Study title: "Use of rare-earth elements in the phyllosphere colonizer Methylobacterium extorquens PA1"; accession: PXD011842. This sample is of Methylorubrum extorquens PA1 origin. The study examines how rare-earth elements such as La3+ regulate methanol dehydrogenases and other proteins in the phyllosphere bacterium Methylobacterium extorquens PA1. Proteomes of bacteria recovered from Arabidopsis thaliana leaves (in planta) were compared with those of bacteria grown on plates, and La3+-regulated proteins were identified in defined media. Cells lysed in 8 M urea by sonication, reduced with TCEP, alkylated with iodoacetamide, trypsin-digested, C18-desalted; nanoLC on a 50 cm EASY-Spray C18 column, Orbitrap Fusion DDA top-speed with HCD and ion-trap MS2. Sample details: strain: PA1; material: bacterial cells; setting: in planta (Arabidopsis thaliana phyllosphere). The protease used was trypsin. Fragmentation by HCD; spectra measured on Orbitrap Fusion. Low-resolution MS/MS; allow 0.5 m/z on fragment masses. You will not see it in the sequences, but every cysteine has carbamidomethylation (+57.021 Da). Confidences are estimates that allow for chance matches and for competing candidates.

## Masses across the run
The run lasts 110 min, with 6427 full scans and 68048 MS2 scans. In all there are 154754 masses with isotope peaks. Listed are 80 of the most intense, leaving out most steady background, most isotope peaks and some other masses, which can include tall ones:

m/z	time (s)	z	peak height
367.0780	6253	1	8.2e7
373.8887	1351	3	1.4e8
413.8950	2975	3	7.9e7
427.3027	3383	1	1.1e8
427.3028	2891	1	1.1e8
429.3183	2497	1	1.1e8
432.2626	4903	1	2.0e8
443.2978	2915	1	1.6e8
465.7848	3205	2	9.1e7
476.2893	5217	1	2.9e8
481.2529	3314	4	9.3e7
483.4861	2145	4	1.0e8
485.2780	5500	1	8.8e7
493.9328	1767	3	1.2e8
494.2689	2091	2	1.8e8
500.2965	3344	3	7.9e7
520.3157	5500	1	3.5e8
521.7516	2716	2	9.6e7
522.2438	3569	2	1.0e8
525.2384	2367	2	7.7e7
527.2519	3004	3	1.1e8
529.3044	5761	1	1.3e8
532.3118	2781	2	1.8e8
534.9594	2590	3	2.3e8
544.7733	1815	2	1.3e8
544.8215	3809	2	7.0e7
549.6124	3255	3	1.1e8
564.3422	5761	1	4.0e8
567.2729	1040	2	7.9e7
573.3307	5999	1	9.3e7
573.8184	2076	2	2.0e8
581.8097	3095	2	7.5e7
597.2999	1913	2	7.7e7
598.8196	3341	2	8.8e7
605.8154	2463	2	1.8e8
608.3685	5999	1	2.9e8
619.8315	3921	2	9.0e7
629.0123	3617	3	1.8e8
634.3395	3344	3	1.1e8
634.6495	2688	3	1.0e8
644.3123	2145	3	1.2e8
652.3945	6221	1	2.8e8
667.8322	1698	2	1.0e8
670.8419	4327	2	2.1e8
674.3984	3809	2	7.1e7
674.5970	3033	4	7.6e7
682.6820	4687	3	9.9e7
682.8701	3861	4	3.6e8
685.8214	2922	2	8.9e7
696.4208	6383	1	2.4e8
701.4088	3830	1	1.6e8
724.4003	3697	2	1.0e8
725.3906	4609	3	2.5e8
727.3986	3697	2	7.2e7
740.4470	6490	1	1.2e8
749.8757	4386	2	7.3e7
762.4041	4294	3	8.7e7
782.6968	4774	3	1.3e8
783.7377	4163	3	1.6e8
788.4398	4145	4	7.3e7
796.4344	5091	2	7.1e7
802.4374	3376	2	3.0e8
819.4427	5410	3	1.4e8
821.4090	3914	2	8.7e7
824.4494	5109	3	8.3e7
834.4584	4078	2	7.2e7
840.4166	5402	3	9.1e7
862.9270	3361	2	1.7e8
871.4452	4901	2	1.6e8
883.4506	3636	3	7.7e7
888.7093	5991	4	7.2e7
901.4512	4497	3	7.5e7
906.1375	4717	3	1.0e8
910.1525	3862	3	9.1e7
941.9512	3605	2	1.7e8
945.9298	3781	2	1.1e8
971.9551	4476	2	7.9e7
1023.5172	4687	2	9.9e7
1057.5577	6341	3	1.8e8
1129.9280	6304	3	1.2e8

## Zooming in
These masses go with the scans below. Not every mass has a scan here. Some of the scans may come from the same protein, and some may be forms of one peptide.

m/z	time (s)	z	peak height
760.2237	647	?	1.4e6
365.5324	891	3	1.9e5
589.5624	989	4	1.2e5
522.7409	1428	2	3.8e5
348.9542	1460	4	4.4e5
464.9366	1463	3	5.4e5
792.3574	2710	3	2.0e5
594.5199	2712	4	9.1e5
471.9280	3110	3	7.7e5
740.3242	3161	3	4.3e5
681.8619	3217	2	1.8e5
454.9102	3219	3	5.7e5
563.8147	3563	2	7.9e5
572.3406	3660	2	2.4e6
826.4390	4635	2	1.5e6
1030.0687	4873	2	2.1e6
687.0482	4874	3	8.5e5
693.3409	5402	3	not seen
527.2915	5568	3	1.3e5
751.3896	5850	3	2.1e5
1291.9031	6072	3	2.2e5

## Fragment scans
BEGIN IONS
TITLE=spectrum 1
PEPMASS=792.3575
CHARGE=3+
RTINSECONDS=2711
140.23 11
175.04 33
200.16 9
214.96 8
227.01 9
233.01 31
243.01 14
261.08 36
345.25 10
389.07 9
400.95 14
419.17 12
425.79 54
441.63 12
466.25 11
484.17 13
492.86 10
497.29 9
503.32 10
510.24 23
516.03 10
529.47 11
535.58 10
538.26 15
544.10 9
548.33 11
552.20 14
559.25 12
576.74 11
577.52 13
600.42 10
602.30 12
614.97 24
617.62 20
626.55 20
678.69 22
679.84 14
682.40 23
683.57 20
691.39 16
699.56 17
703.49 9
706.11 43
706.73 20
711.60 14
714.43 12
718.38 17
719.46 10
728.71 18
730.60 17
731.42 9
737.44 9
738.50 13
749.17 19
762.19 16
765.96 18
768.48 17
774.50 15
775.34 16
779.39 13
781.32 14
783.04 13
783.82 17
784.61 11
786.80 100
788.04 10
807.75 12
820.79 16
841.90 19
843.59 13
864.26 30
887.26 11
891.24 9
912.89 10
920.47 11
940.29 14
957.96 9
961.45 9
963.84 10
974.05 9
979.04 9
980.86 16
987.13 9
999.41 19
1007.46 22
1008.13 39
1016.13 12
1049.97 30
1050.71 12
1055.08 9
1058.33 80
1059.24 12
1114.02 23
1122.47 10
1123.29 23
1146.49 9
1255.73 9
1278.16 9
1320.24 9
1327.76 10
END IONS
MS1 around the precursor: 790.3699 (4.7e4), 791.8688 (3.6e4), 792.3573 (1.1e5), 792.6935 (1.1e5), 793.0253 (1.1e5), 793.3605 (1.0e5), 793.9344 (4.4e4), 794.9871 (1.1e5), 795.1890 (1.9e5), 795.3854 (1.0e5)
Match: METGDDLTFDERDSAPYTRR (confident, 99%)
Source protein: Glycogen debranching enzyme (glgX, A0A1S1P9I3, Methylorubrum extorquens)
Peak annotations:
y18++ 1058.33
y7++ 425.79
b12++ or y18+++ 706.11
b2+ 261.08
y1+ 175.04
a2+ 233.01
y14++ 864.26
y17++ 1007.46
b7+ 762.19
b4+ 419.17
y19++ 1122.47
y16++ 979.04

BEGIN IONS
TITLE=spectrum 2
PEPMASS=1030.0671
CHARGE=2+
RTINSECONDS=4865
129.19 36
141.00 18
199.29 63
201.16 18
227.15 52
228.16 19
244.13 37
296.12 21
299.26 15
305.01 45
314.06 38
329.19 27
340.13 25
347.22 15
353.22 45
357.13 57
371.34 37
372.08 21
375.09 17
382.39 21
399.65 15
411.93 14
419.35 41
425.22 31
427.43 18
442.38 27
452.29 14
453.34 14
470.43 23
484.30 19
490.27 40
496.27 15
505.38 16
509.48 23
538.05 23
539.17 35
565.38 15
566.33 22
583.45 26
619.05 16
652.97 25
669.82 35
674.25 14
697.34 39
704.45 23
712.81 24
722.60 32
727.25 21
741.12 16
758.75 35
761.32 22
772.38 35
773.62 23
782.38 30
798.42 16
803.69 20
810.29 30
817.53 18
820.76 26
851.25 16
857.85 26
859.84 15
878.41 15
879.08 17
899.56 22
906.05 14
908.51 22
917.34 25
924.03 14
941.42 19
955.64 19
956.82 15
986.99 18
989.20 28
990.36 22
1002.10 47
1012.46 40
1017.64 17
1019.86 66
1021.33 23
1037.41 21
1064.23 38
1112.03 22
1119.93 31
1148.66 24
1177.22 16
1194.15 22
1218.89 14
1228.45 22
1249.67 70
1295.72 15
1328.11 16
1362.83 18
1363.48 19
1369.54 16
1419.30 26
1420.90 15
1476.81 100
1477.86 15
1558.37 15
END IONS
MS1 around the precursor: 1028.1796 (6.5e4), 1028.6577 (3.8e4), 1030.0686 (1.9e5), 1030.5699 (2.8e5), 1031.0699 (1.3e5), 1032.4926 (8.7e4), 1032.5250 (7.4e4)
Match: ILLSGVGGITESDITLANASK (confident, 99%)
Source protein: Translation initiation factor IF-2 (infB, A0A2N9AQR3, Methylorubrum extorquens)
Peak annotations:
y15+ 1476.81
y12+ 1249.67
y10+ 1019.86
a2+ 199.29
b2+ 227.15
y3+ 305.01
y4+ 419.35
y5+ 490.27
b8+ 697.34
y1-H2O+ 129.19
b9+ 810.29
b6+ 583.45
b3+ 340.13
y11+ 1148.66
precursor-H2O++ 1021.33
y7+ 704.45
b5+ 484.30
y8+ 817.53
b4+ 427.43
y13+ 1362.83
b6-H2O+ 565.38
y15+ M+1 1477.86

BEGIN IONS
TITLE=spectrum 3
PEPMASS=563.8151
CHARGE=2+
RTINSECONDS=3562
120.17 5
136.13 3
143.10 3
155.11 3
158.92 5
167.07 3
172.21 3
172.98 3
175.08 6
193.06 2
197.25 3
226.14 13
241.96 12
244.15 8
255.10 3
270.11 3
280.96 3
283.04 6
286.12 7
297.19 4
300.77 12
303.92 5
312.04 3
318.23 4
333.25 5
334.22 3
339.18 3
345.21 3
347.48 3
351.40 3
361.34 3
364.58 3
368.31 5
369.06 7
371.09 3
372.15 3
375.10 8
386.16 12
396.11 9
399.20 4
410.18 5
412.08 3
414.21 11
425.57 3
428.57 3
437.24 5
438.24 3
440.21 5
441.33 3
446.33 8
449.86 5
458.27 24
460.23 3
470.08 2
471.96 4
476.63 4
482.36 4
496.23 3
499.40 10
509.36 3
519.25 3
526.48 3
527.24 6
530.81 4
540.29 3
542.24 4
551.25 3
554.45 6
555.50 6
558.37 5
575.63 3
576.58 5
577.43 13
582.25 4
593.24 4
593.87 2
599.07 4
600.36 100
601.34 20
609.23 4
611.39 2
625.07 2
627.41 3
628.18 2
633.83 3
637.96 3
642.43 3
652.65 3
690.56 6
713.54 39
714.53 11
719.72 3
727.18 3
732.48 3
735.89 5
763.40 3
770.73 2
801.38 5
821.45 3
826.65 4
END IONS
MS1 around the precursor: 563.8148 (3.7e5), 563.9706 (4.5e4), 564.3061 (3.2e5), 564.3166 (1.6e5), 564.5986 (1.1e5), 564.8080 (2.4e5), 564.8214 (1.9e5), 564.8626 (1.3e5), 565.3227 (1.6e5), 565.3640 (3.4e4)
Match: GDAGLLPGLASR (confident, 99%)
Source protein: Glycogen debranching enzyme (glgX, A0A1S1P9I3, Methylorubrum extorquens)
Peak annotations:
y6+ 600.36
y7+ 713.54
y6+ M+1 601.34
b3-H2O+ 226.14
y6++ 300.77
a5+ 386.16
b5+ 414.21
y7+ M+1 714.53
a6+ 499.40
b5-H2O+ 396.11
b3+ 244.15
y4+ 446.33
y1+ 175.08
b6+ 527.24
y3+ 333.25
b2-H2O+ 155.11
b2+ 172.98

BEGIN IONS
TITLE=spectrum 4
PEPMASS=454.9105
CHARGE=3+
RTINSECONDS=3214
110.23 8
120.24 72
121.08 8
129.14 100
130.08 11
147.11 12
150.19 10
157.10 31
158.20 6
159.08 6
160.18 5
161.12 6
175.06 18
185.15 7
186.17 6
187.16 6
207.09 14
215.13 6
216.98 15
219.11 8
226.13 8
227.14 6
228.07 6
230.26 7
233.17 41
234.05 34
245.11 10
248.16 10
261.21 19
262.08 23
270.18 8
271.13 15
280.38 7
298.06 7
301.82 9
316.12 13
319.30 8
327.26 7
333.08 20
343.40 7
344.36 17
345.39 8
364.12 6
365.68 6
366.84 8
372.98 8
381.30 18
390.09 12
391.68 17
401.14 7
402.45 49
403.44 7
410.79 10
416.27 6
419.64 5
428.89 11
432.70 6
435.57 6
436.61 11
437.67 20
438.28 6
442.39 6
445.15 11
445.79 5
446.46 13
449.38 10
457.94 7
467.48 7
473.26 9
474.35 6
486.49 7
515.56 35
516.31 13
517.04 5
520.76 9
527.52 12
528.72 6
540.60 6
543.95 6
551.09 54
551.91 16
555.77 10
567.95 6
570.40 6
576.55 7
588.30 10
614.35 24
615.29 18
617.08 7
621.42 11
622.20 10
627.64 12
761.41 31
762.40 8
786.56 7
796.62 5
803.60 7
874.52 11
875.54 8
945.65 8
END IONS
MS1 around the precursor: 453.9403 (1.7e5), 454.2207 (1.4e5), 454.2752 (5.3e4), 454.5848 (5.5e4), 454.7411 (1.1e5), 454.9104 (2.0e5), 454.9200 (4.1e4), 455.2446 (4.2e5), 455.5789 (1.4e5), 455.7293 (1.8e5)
Match: GVNFALFSAHATK (confident, 99%)
Source protein: Glycogen debranching enzyme (glgX, A0A1S1P9I3, Methylorubrum extorquens)
Peak annotations:
a2+ or y1-H2O+ 129.14
imm F 120.24
b2+ 157.10
y7+ 761.41
y6+ 614.35
y8++ 437.67
y7++ 381.30
b3+ 271.13
y9+++ 316.12
y1+ 147.11
y8+ 874.52
y2+ 248.16
y9++ 473.26
b6++ 301.82
y7+ M+1 762.40
imm H 110.23
y3+ 319.30
y8+ M+1 875.54
y9+ 945.65
y2-H2O+ 230.26

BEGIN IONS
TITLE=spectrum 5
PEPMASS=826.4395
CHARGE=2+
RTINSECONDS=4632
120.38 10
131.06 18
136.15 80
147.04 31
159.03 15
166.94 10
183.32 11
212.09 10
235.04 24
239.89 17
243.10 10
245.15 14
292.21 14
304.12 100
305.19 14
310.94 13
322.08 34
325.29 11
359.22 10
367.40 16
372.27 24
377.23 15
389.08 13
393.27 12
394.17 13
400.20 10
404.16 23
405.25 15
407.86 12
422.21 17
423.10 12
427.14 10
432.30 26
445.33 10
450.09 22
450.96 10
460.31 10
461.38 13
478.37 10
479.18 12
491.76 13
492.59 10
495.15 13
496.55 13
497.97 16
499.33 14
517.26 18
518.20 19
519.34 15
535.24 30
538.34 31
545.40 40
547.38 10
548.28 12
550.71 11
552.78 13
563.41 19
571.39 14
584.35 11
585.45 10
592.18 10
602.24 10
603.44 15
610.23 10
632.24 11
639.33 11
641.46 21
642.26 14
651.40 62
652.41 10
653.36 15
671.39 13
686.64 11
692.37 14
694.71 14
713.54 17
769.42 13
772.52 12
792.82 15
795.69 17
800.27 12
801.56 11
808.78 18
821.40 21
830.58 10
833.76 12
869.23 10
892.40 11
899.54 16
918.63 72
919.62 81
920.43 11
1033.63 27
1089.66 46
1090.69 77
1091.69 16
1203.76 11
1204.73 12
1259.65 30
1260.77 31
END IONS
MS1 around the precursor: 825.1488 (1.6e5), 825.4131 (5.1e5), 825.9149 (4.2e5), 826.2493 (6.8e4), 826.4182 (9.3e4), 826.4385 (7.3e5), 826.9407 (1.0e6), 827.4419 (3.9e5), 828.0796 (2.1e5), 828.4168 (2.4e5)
Match: GTYAGLGNPAVLDYIK (confident, 99%)
Source protein: Glycogen debranching enzyme (glgX, A0A1S1P9I3, Methylorubrum extorquens)
Peak annotations:
b3-H2O+ 304.12
imm Y 136.15
y8+ 918.63
y5+ 651.40
y10+ 1089.66
y10++ or b6-H2O+ 545.40
b3+ 322.08
y4+ 538.34
y1+ 147.04
a6+ 535.24
y12+ 1259.65
b5-H2O+ 432.30
b5+ 450.09
y7+ 821.40
b6+ 563.41
a2+ 131.06
a5+ 422.21
b2+ 159.03
b4+ 393.27
b7-H2O+ 602.24
y5+ M+1 652.41

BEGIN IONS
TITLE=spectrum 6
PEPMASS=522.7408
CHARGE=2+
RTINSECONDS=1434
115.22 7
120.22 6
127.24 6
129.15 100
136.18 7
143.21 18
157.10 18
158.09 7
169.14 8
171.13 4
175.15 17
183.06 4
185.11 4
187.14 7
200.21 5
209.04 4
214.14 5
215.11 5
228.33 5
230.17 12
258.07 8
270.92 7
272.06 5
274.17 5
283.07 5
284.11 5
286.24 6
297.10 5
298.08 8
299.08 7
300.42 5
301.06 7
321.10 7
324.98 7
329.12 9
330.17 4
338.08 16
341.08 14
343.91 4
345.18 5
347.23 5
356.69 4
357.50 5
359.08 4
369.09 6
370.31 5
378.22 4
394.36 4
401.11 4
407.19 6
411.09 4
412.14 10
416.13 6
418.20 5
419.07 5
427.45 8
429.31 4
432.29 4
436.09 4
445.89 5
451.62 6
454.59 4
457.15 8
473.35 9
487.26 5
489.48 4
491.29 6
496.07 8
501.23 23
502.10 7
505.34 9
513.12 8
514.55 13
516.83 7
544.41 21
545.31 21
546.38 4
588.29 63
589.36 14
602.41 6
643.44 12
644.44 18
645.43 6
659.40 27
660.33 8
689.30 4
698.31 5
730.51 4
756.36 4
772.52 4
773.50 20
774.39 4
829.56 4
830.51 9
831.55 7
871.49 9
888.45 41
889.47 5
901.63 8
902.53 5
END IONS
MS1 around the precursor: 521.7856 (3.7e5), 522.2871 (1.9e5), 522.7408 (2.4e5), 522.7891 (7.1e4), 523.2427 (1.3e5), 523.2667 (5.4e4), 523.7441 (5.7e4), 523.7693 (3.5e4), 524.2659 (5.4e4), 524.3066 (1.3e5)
Match: GVDNASYYR (confident, 99%)
Source protein: Glycogen debranching enzyme (glgX, A0A1S1P9I3, Methylorubrum extorquens)
Peak annotations:
a2+ 129.15
y4+ 588.29
y7+ 888.45
y5+ 659.40
y3+ 501.23
b6+ 544.41
y6+ 773.50
b2+ 157.10
y1+ 175.15
y2+ 338.08
y4+ M+1 589.36
y5+ M+1 660.33
b5+ 457.15
imm Y 136.18
y3+ M+1 502.10
y7+ M+1 889.47
y6+ M+1 774.39
b7-H2O+ 689.30
y6-NH3+ 756.36

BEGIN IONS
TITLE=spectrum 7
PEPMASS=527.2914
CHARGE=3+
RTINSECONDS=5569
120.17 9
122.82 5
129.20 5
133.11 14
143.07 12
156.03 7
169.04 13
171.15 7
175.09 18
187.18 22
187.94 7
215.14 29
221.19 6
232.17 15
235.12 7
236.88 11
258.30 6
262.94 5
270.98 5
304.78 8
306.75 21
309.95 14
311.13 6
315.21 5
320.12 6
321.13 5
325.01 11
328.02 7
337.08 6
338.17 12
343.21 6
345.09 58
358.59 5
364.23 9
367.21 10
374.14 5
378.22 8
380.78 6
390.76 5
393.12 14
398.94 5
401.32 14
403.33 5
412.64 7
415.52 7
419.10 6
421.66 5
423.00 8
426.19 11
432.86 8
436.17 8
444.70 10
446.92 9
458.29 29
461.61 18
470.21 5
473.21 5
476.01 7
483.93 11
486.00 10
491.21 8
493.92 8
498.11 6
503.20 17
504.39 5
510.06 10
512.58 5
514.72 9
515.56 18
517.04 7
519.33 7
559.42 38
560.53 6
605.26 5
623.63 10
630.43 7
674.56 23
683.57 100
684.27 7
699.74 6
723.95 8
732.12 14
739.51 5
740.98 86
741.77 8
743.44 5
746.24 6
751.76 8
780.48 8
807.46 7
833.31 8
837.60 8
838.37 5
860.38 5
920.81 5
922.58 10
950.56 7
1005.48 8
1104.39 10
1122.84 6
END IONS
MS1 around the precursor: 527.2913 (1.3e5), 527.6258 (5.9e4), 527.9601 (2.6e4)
Match: VDGFRFDLATILGR (confident, 99%)
Source protein: Glycogen debranching enzyme (glgX, A0A1S1P9I3, Methylorubrum extorquens)
Peak annotations:
y12++ 683.57
y13++ 740.98
y3+ 345.09
y5+ 559.42
y4+ 458.29
b2+ 215.14
a2+ 187.18
y1+ 175.09
y9++ 503.20
y2+ 232.17
y13-H2O++ 732.12
imm F 120.17
y9+ 1005.48
b8+ 950.56
y6+ 630.43
y5+ M+1 560.53
y7+ 743.44

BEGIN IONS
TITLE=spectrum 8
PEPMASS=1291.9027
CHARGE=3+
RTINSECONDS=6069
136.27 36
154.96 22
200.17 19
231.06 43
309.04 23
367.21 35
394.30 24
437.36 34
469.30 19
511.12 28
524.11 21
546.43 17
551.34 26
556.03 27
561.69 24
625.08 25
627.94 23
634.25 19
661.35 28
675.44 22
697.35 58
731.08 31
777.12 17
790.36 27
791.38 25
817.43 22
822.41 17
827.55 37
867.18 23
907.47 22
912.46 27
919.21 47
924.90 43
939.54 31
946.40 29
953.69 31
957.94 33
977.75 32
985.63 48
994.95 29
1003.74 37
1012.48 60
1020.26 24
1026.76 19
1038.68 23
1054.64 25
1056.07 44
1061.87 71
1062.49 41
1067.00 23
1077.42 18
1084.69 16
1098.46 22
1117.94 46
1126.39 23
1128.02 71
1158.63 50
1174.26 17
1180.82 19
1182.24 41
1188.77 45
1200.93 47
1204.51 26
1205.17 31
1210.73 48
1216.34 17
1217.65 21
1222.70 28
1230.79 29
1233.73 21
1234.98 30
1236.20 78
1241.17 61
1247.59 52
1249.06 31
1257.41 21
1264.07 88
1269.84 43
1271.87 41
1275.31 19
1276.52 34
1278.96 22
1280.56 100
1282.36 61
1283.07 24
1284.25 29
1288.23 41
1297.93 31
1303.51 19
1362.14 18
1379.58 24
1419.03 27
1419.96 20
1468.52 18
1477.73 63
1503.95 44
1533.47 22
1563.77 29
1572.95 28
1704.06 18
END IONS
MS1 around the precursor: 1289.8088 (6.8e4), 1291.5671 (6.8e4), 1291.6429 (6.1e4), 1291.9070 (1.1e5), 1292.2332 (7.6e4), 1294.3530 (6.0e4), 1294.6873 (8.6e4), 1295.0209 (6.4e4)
Match: GNNNAYCQDNEVSWVDWGAIGEEERDLAEFTQR with an M+1 precursor (likely, 70%) or other (unlikely, 30%)
Source protein: Glycogen debranching enzyme (glgX, A0A1S1P9I3, Methylorubrum extorquens), if the peptide is right
Peak annotations:
b11+ 1280.56
y18++ 1061.87
y11++ 697.35
y21++ 1247.59
y29+++ 1158.63
b16-H2O++ 924.90
y17++ 1003.74
imm Y 136.27
y24+++ 946.40
y13++ 790.36
y24++ 1419.03
y20++ 1204.51
y4+ 551.34
b12+ 1379.58
b9-NH3+ 1020.26
b2-NH3+ 154.96
b6+ 634.25
y23++ 1362.14

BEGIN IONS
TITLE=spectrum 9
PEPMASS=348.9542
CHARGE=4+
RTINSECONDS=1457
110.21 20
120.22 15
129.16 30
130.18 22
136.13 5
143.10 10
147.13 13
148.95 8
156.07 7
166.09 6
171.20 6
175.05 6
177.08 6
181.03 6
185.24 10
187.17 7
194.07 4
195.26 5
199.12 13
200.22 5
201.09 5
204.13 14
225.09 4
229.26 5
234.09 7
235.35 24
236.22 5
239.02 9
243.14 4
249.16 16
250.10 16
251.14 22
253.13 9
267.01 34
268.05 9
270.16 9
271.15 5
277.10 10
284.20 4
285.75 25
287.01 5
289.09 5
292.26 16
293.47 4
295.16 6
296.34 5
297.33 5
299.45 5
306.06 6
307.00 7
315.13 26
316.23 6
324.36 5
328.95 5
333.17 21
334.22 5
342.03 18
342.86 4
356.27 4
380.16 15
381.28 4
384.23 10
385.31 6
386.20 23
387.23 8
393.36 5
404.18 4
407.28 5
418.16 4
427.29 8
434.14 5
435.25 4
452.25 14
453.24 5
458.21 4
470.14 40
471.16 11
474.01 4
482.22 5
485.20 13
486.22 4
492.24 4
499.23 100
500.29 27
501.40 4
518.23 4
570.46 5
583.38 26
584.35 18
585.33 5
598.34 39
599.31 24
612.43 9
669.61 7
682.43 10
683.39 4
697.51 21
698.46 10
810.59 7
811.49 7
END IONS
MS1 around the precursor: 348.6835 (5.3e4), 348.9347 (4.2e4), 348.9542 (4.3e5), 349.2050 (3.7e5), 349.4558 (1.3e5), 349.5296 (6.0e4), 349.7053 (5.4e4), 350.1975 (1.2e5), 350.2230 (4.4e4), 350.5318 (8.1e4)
Match: LLRNDVVIHEGK (confident, 99%)
Source protein: Translation initiation factor IF-2 (infB, A0A2N9AQR3, Methylorubrum extorquens)
Peak annotations:
y4+ 470.14
y1-H2O+ 129.16
y3-H2O+ 315.13
y5+ 583.38
y3+ 333.17
imm H 110.21
y6++ 342.03
b4++ 249.16
y5++ 292.26
y4-H2O+ 452.25
y2+ 204.13
y1+ 147.13
a2+ 199.12
y4+ M+1 471.16
y6+ 682.43
b5+ 612.43
b7+ 810.59
y6+ M+1 683.39

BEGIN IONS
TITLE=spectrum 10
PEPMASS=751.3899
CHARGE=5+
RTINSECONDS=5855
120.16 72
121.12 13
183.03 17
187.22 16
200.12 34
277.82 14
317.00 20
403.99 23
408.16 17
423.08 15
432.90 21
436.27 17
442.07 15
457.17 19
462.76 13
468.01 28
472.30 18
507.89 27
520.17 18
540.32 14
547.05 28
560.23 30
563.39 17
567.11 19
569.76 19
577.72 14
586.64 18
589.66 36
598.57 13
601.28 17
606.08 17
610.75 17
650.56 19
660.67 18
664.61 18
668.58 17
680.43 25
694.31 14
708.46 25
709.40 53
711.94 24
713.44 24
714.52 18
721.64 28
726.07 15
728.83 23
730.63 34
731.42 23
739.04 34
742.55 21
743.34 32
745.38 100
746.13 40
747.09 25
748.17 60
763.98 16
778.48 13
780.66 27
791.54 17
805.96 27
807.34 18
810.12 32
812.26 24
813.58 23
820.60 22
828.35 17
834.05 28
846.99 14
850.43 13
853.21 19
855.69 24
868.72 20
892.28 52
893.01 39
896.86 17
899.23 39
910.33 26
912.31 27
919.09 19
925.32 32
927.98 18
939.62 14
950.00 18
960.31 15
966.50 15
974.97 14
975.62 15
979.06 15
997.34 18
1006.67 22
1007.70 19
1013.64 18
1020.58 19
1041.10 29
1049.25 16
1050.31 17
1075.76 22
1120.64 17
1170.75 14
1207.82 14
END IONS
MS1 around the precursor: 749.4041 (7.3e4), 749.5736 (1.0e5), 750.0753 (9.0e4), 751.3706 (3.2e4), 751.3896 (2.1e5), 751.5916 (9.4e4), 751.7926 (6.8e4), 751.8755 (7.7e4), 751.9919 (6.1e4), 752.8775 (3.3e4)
Match: no reliable match

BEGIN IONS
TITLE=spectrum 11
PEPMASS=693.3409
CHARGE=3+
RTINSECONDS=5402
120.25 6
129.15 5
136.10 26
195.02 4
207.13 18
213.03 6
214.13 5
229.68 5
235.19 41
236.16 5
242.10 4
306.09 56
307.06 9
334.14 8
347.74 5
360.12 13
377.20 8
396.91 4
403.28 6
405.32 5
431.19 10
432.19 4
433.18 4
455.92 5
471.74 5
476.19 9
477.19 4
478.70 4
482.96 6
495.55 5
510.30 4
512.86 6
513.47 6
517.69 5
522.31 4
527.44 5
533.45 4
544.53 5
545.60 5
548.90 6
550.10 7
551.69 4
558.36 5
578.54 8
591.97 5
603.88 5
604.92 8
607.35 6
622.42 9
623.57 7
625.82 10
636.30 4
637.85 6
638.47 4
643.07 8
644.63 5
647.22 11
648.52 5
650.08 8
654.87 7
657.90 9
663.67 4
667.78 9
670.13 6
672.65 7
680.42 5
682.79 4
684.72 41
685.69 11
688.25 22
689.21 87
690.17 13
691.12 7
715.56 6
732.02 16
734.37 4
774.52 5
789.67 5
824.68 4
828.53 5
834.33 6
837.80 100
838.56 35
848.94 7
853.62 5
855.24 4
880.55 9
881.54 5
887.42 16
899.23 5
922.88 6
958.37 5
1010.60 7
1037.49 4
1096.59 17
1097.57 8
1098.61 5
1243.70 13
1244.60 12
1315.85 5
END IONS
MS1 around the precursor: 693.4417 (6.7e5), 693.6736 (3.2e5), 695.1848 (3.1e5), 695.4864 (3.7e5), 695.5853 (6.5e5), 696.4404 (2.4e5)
Match: YAAVPDFAFSEFKEMVAR (confident, 98%)
Source protein: Glycogen debranching enzyme (glgX, A0A1S1P9I3, Methylorubrum extorquens)
Peak annotations:
y14++ 837.80
b3+ 306.09
b2+ 235.19
imm Y 136.10
a2+ 207.13
y9+ 1096.59
y15++ 887.42
y10+ 1243.70
y10+ M+1 1244.60
y11++ 657.90
y10++ 622.42
y7+ 880.55
y4+ 476.19
a4+ 377.20
y9+ M+1 1097.57
imm F 120.25
y9++ 548.90
y7+ M+1 881.54
b4+ 405.32

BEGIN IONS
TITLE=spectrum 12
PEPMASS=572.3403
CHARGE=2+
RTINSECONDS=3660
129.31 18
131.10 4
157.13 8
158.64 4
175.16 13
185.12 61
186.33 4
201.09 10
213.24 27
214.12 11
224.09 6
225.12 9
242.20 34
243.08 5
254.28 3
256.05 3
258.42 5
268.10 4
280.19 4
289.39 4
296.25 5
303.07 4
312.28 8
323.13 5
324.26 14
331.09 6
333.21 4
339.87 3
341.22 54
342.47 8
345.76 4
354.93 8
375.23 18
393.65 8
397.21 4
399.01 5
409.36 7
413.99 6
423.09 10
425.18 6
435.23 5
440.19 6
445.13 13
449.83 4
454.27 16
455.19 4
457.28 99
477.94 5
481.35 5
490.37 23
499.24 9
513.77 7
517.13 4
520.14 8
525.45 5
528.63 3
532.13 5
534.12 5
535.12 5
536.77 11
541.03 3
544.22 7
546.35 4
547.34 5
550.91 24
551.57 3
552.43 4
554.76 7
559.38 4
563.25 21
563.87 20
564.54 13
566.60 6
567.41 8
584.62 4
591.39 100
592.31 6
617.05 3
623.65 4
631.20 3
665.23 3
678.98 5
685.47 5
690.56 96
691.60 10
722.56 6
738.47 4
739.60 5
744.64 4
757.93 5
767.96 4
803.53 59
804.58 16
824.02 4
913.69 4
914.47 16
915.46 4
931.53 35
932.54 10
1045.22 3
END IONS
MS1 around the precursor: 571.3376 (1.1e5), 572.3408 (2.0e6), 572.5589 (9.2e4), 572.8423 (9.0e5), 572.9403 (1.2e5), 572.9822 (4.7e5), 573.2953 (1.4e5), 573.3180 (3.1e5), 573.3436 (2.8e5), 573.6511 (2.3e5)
Match: VLQLVTDSLR (confident, 99%)
Source protein: Glycogen debranching enzyme (glgX, A0A1S1P9I3, Methylorubrum extorquens)
Peak annotations:
y5+ 591.39
y8-H2O++ 457.28
y6+ 690.56
a2+ 185.12
y7+ 803.53
b3+ 341.22
y8+ 931.53
b2+ 213.24
y4+ 490.37
precursor-H2O++ 563.25
y3+ 375.23
y7+ M+1 804.58
b4+ 454.27
y8-NH3+ 914.47
b3-NH3+ 324.26
y1+ 175.16
y6+ M+1 691.60
y8+ M+1 932.54
y1-H2O+ 157.13
y5+ M+1 592.31
a5+ 525.45
y8-NH3+ M+1 915.46
b4+ M+1 455.19

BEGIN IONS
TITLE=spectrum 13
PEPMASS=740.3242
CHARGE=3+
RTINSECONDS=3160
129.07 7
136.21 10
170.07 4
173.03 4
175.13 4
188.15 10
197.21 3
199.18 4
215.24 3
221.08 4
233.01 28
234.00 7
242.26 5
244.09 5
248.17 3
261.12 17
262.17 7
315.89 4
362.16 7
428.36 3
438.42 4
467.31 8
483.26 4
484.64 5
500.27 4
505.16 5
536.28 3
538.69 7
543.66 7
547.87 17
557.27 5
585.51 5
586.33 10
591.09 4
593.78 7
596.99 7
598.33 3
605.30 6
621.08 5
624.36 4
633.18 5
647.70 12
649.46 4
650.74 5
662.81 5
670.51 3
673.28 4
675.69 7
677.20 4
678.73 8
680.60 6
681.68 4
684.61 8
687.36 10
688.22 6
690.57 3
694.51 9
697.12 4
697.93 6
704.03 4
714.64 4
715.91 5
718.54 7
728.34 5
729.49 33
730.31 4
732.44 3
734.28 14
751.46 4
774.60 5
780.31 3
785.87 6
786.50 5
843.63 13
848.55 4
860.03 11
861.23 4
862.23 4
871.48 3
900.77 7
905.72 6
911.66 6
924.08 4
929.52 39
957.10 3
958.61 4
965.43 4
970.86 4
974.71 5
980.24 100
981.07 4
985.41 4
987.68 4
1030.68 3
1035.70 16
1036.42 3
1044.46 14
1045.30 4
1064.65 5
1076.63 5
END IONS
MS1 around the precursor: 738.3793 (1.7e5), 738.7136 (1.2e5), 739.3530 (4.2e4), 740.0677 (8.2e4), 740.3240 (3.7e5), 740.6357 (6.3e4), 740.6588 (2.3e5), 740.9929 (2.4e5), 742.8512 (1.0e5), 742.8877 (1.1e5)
Relative to scan 1, this peptide measures about 156.10 Da lighter. The peaks in common include scan 1's b2+ and y1+. Shifted by that mass, divided by the ion's charge: scan 1's y17++ to 929.52 (y16++ here), y18++ to 980.24 (y17++ here), y19++ to 1044.46 (y18++ here).
Match: METGDDLTFDERDSAPYTR (confident, 99%)
Source protein: Glycogen debranching enzyme (glgX, A0A1S1P9I3, Methylorubrum extorquens)
Peak annotations:
y17++ 980.24
y16++ 929.52
y12++ 729.49
a2+ 233.01
y9++ 547.87
b2+ 261.12
y18-H2O++ 1035.70
y18++ 1044.46
y14++ 843.63
imm Y 136.21
y6+ 694.51
y11++ 678.73
b3+ 362.16
y1+ 175.13
y8+ 965.43
y4+ 536.28

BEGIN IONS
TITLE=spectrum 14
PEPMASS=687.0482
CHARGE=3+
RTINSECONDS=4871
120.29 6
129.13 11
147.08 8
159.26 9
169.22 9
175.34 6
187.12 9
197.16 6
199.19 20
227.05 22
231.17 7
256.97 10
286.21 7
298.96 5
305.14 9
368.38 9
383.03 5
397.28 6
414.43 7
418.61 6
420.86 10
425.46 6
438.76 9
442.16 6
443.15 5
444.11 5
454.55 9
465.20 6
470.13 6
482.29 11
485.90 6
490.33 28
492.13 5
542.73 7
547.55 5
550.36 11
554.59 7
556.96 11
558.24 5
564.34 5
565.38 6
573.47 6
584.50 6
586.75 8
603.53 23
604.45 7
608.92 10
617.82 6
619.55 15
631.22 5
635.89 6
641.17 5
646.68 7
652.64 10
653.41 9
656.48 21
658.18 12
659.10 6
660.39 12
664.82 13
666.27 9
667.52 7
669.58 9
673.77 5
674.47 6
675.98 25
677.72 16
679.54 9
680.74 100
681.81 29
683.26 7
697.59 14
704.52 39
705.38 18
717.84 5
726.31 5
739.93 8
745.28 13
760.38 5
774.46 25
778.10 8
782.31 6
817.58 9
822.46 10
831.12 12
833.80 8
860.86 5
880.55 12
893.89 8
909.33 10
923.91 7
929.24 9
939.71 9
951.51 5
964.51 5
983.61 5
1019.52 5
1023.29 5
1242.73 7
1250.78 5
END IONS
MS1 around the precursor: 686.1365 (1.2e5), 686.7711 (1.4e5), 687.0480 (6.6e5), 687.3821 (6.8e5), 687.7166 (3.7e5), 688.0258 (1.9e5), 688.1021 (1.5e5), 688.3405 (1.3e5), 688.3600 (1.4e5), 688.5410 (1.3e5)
Same neutral mass as scan 2, in a different charge state and at about the same time. Shared peaks include that scan's b8+, y3+, y5+, y7+, y8+ and y10+.
Match: ILLSGVGGITESDITLANASK (confident, 99%)
Source protein: Translation initiation factor IF-2 (infB, A0A2N9AQR3, Methylorubrum extorquens)
Peak annotations:
y7+ 704.52
y5+ 490.33
y6+ 603.53
a2+ 199.19
y7+ M+1 705.38
b8+ 697.59
y1-H2O+ 129.13
b8-H2O+ 679.54
y3+ 305.14
b14-H2O++ or a8+ 669.58
y8+ 817.58
y1+ 147.08
y6+ M+1 604.45
b13+ 1242.73
y10+ 1019.52

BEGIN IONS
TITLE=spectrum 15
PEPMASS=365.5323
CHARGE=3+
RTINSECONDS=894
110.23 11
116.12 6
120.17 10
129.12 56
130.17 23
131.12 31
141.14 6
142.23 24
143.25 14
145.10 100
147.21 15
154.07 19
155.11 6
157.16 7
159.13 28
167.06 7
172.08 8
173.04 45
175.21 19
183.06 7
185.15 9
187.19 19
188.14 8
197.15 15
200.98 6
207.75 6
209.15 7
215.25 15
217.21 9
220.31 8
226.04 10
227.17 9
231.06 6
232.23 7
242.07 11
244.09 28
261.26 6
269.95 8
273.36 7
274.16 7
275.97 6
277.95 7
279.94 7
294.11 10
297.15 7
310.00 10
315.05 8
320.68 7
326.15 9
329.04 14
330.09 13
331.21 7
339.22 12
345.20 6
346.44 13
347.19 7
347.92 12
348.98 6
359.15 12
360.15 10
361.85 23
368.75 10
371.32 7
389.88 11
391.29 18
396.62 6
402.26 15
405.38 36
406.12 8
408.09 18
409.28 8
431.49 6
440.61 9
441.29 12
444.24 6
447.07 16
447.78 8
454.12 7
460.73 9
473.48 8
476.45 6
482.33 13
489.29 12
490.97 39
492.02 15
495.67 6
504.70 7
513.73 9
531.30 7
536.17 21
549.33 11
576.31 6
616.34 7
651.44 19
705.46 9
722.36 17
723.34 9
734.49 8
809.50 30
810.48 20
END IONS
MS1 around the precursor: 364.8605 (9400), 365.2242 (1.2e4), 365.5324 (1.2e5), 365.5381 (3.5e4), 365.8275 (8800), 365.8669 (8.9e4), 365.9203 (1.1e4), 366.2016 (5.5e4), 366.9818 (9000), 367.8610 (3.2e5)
Match: ITASADKFNK (confident, 99%)
Source protein: Glycogen debranching enzyme (glgX, A0A1S1P9I3, Methylorubrum extorquens)
Peak annotations:
y1-H2O+ 129.12
y7++ 405.38
y2++ 131.12
y7+ 809.50
y6++ 361.85
y7+ M+1 810.48
y5+ 651.44
y3-NH3+ 391.29
y6+ 722.36
y1+ 147.21
b2+ 215.25
imm F 120.17
y5++ 326.15
y6+ M+1 723.34
b5+ 444.24
y2+ 261.26

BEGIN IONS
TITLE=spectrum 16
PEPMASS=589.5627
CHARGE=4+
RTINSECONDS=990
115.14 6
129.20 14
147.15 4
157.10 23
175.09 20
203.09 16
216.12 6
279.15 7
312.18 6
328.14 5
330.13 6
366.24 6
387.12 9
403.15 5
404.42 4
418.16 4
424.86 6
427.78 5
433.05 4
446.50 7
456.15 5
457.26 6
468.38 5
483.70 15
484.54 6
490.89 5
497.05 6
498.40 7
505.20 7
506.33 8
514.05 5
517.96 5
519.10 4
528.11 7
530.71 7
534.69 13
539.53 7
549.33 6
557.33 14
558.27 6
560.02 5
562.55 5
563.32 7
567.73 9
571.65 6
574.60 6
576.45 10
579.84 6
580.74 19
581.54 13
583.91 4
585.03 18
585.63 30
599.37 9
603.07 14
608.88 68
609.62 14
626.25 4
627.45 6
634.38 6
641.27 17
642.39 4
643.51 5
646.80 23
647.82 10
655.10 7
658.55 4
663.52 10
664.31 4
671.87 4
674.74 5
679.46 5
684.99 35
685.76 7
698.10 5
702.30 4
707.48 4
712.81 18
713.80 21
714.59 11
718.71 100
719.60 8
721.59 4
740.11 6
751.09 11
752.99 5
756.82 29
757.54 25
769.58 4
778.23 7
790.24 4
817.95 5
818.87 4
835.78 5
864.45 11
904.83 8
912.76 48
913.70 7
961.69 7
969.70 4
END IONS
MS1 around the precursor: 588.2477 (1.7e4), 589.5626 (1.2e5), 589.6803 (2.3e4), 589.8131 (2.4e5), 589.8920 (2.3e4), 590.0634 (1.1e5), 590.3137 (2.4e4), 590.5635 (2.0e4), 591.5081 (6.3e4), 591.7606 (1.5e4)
Match: SDTNNPGDKTQTRAPSKPLTVK (confident, 99%)
Source protein: Translation initiation factor IF-2 (infB, A0A2N9AQR3, Methylorubrum extorquens)
Peak annotations:
y20+++ 718.71
y17+++ 608.88
y17++ 912.76
y19+++ 684.99
y21+++ 756.82
y18+++ 646.80
y13++ 713.80
a2+ 175.09
precursor-H2O++++ 585.03
b2+ 203.09
y5+ 557.33
y1-H2O+ 129.20
y16++ 864.45
y16+++ 576.45
y12++ 663.52
y11++ 599.37
y5+ M+1 558.27
y1+ 147.15
b4+ 418.16

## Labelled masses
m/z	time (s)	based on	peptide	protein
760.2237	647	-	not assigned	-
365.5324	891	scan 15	ITASADKFNK	glgX
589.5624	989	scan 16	SDTNNPGDKTQTRAPSKPLTVK	infB
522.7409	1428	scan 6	GVDNASYYR	glgX
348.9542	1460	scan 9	LLRNDVVIHEGK	infB
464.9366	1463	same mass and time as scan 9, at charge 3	LLRNDVVIHEGK	infB
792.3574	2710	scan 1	METGDDLTFDERDSAPYTRR	glgX
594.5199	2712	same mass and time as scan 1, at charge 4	METGDDLTFDERDSAPYTRR	glgX
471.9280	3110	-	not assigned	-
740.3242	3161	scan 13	METGDDLTFDERDSAPYTR	glgX
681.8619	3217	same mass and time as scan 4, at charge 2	GVNFALFSAHATK	glgX
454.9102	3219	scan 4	GVNFALFSAHATK	glgX
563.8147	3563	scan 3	GDAGLLPGLASR	glgX
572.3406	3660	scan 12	VLQLVTDSLR	glgX
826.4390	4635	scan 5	GTYAGLGNPAVLDYIK	glgX
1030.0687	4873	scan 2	ILLSGVGGITESDITLANASK	infB
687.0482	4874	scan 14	ILLSGVGGITESDITLANASK	infB
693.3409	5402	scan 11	YAAVPDFAFSEFKEMVAR	glgX
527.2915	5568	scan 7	VDGFRFDLATILGR	glgX
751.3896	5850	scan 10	not assigned	-
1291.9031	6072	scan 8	GNNNAYCQDNEVSWVDWGAIGEEERDLAEFTQR with an M+1 precursor (uncertain)	glgX, if the peptide is right

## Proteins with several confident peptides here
- Scans 1, 3, 4, 5, 6, 7, 11, 12, 13 and 15: 10 peptides of Glycogen debranching enzyme (glgX, A0A1S1P9I3, Methylorubrum extorquens). These scans cover residues 35-47, 132-151, 197-212, 256-273, 304-312, 338-347, 355-368 and 432-453 of its 758 residues. Scan 8 may belong here too.
- Scans 2, 9, 14 and 16: 3 peptides of Translation initiation factor IF-2 (infB, A0A2N9AQR3, Methylorubrum extorquens). These scans cover residues 2-23, 820-840 and 930-941 of its 989 residues.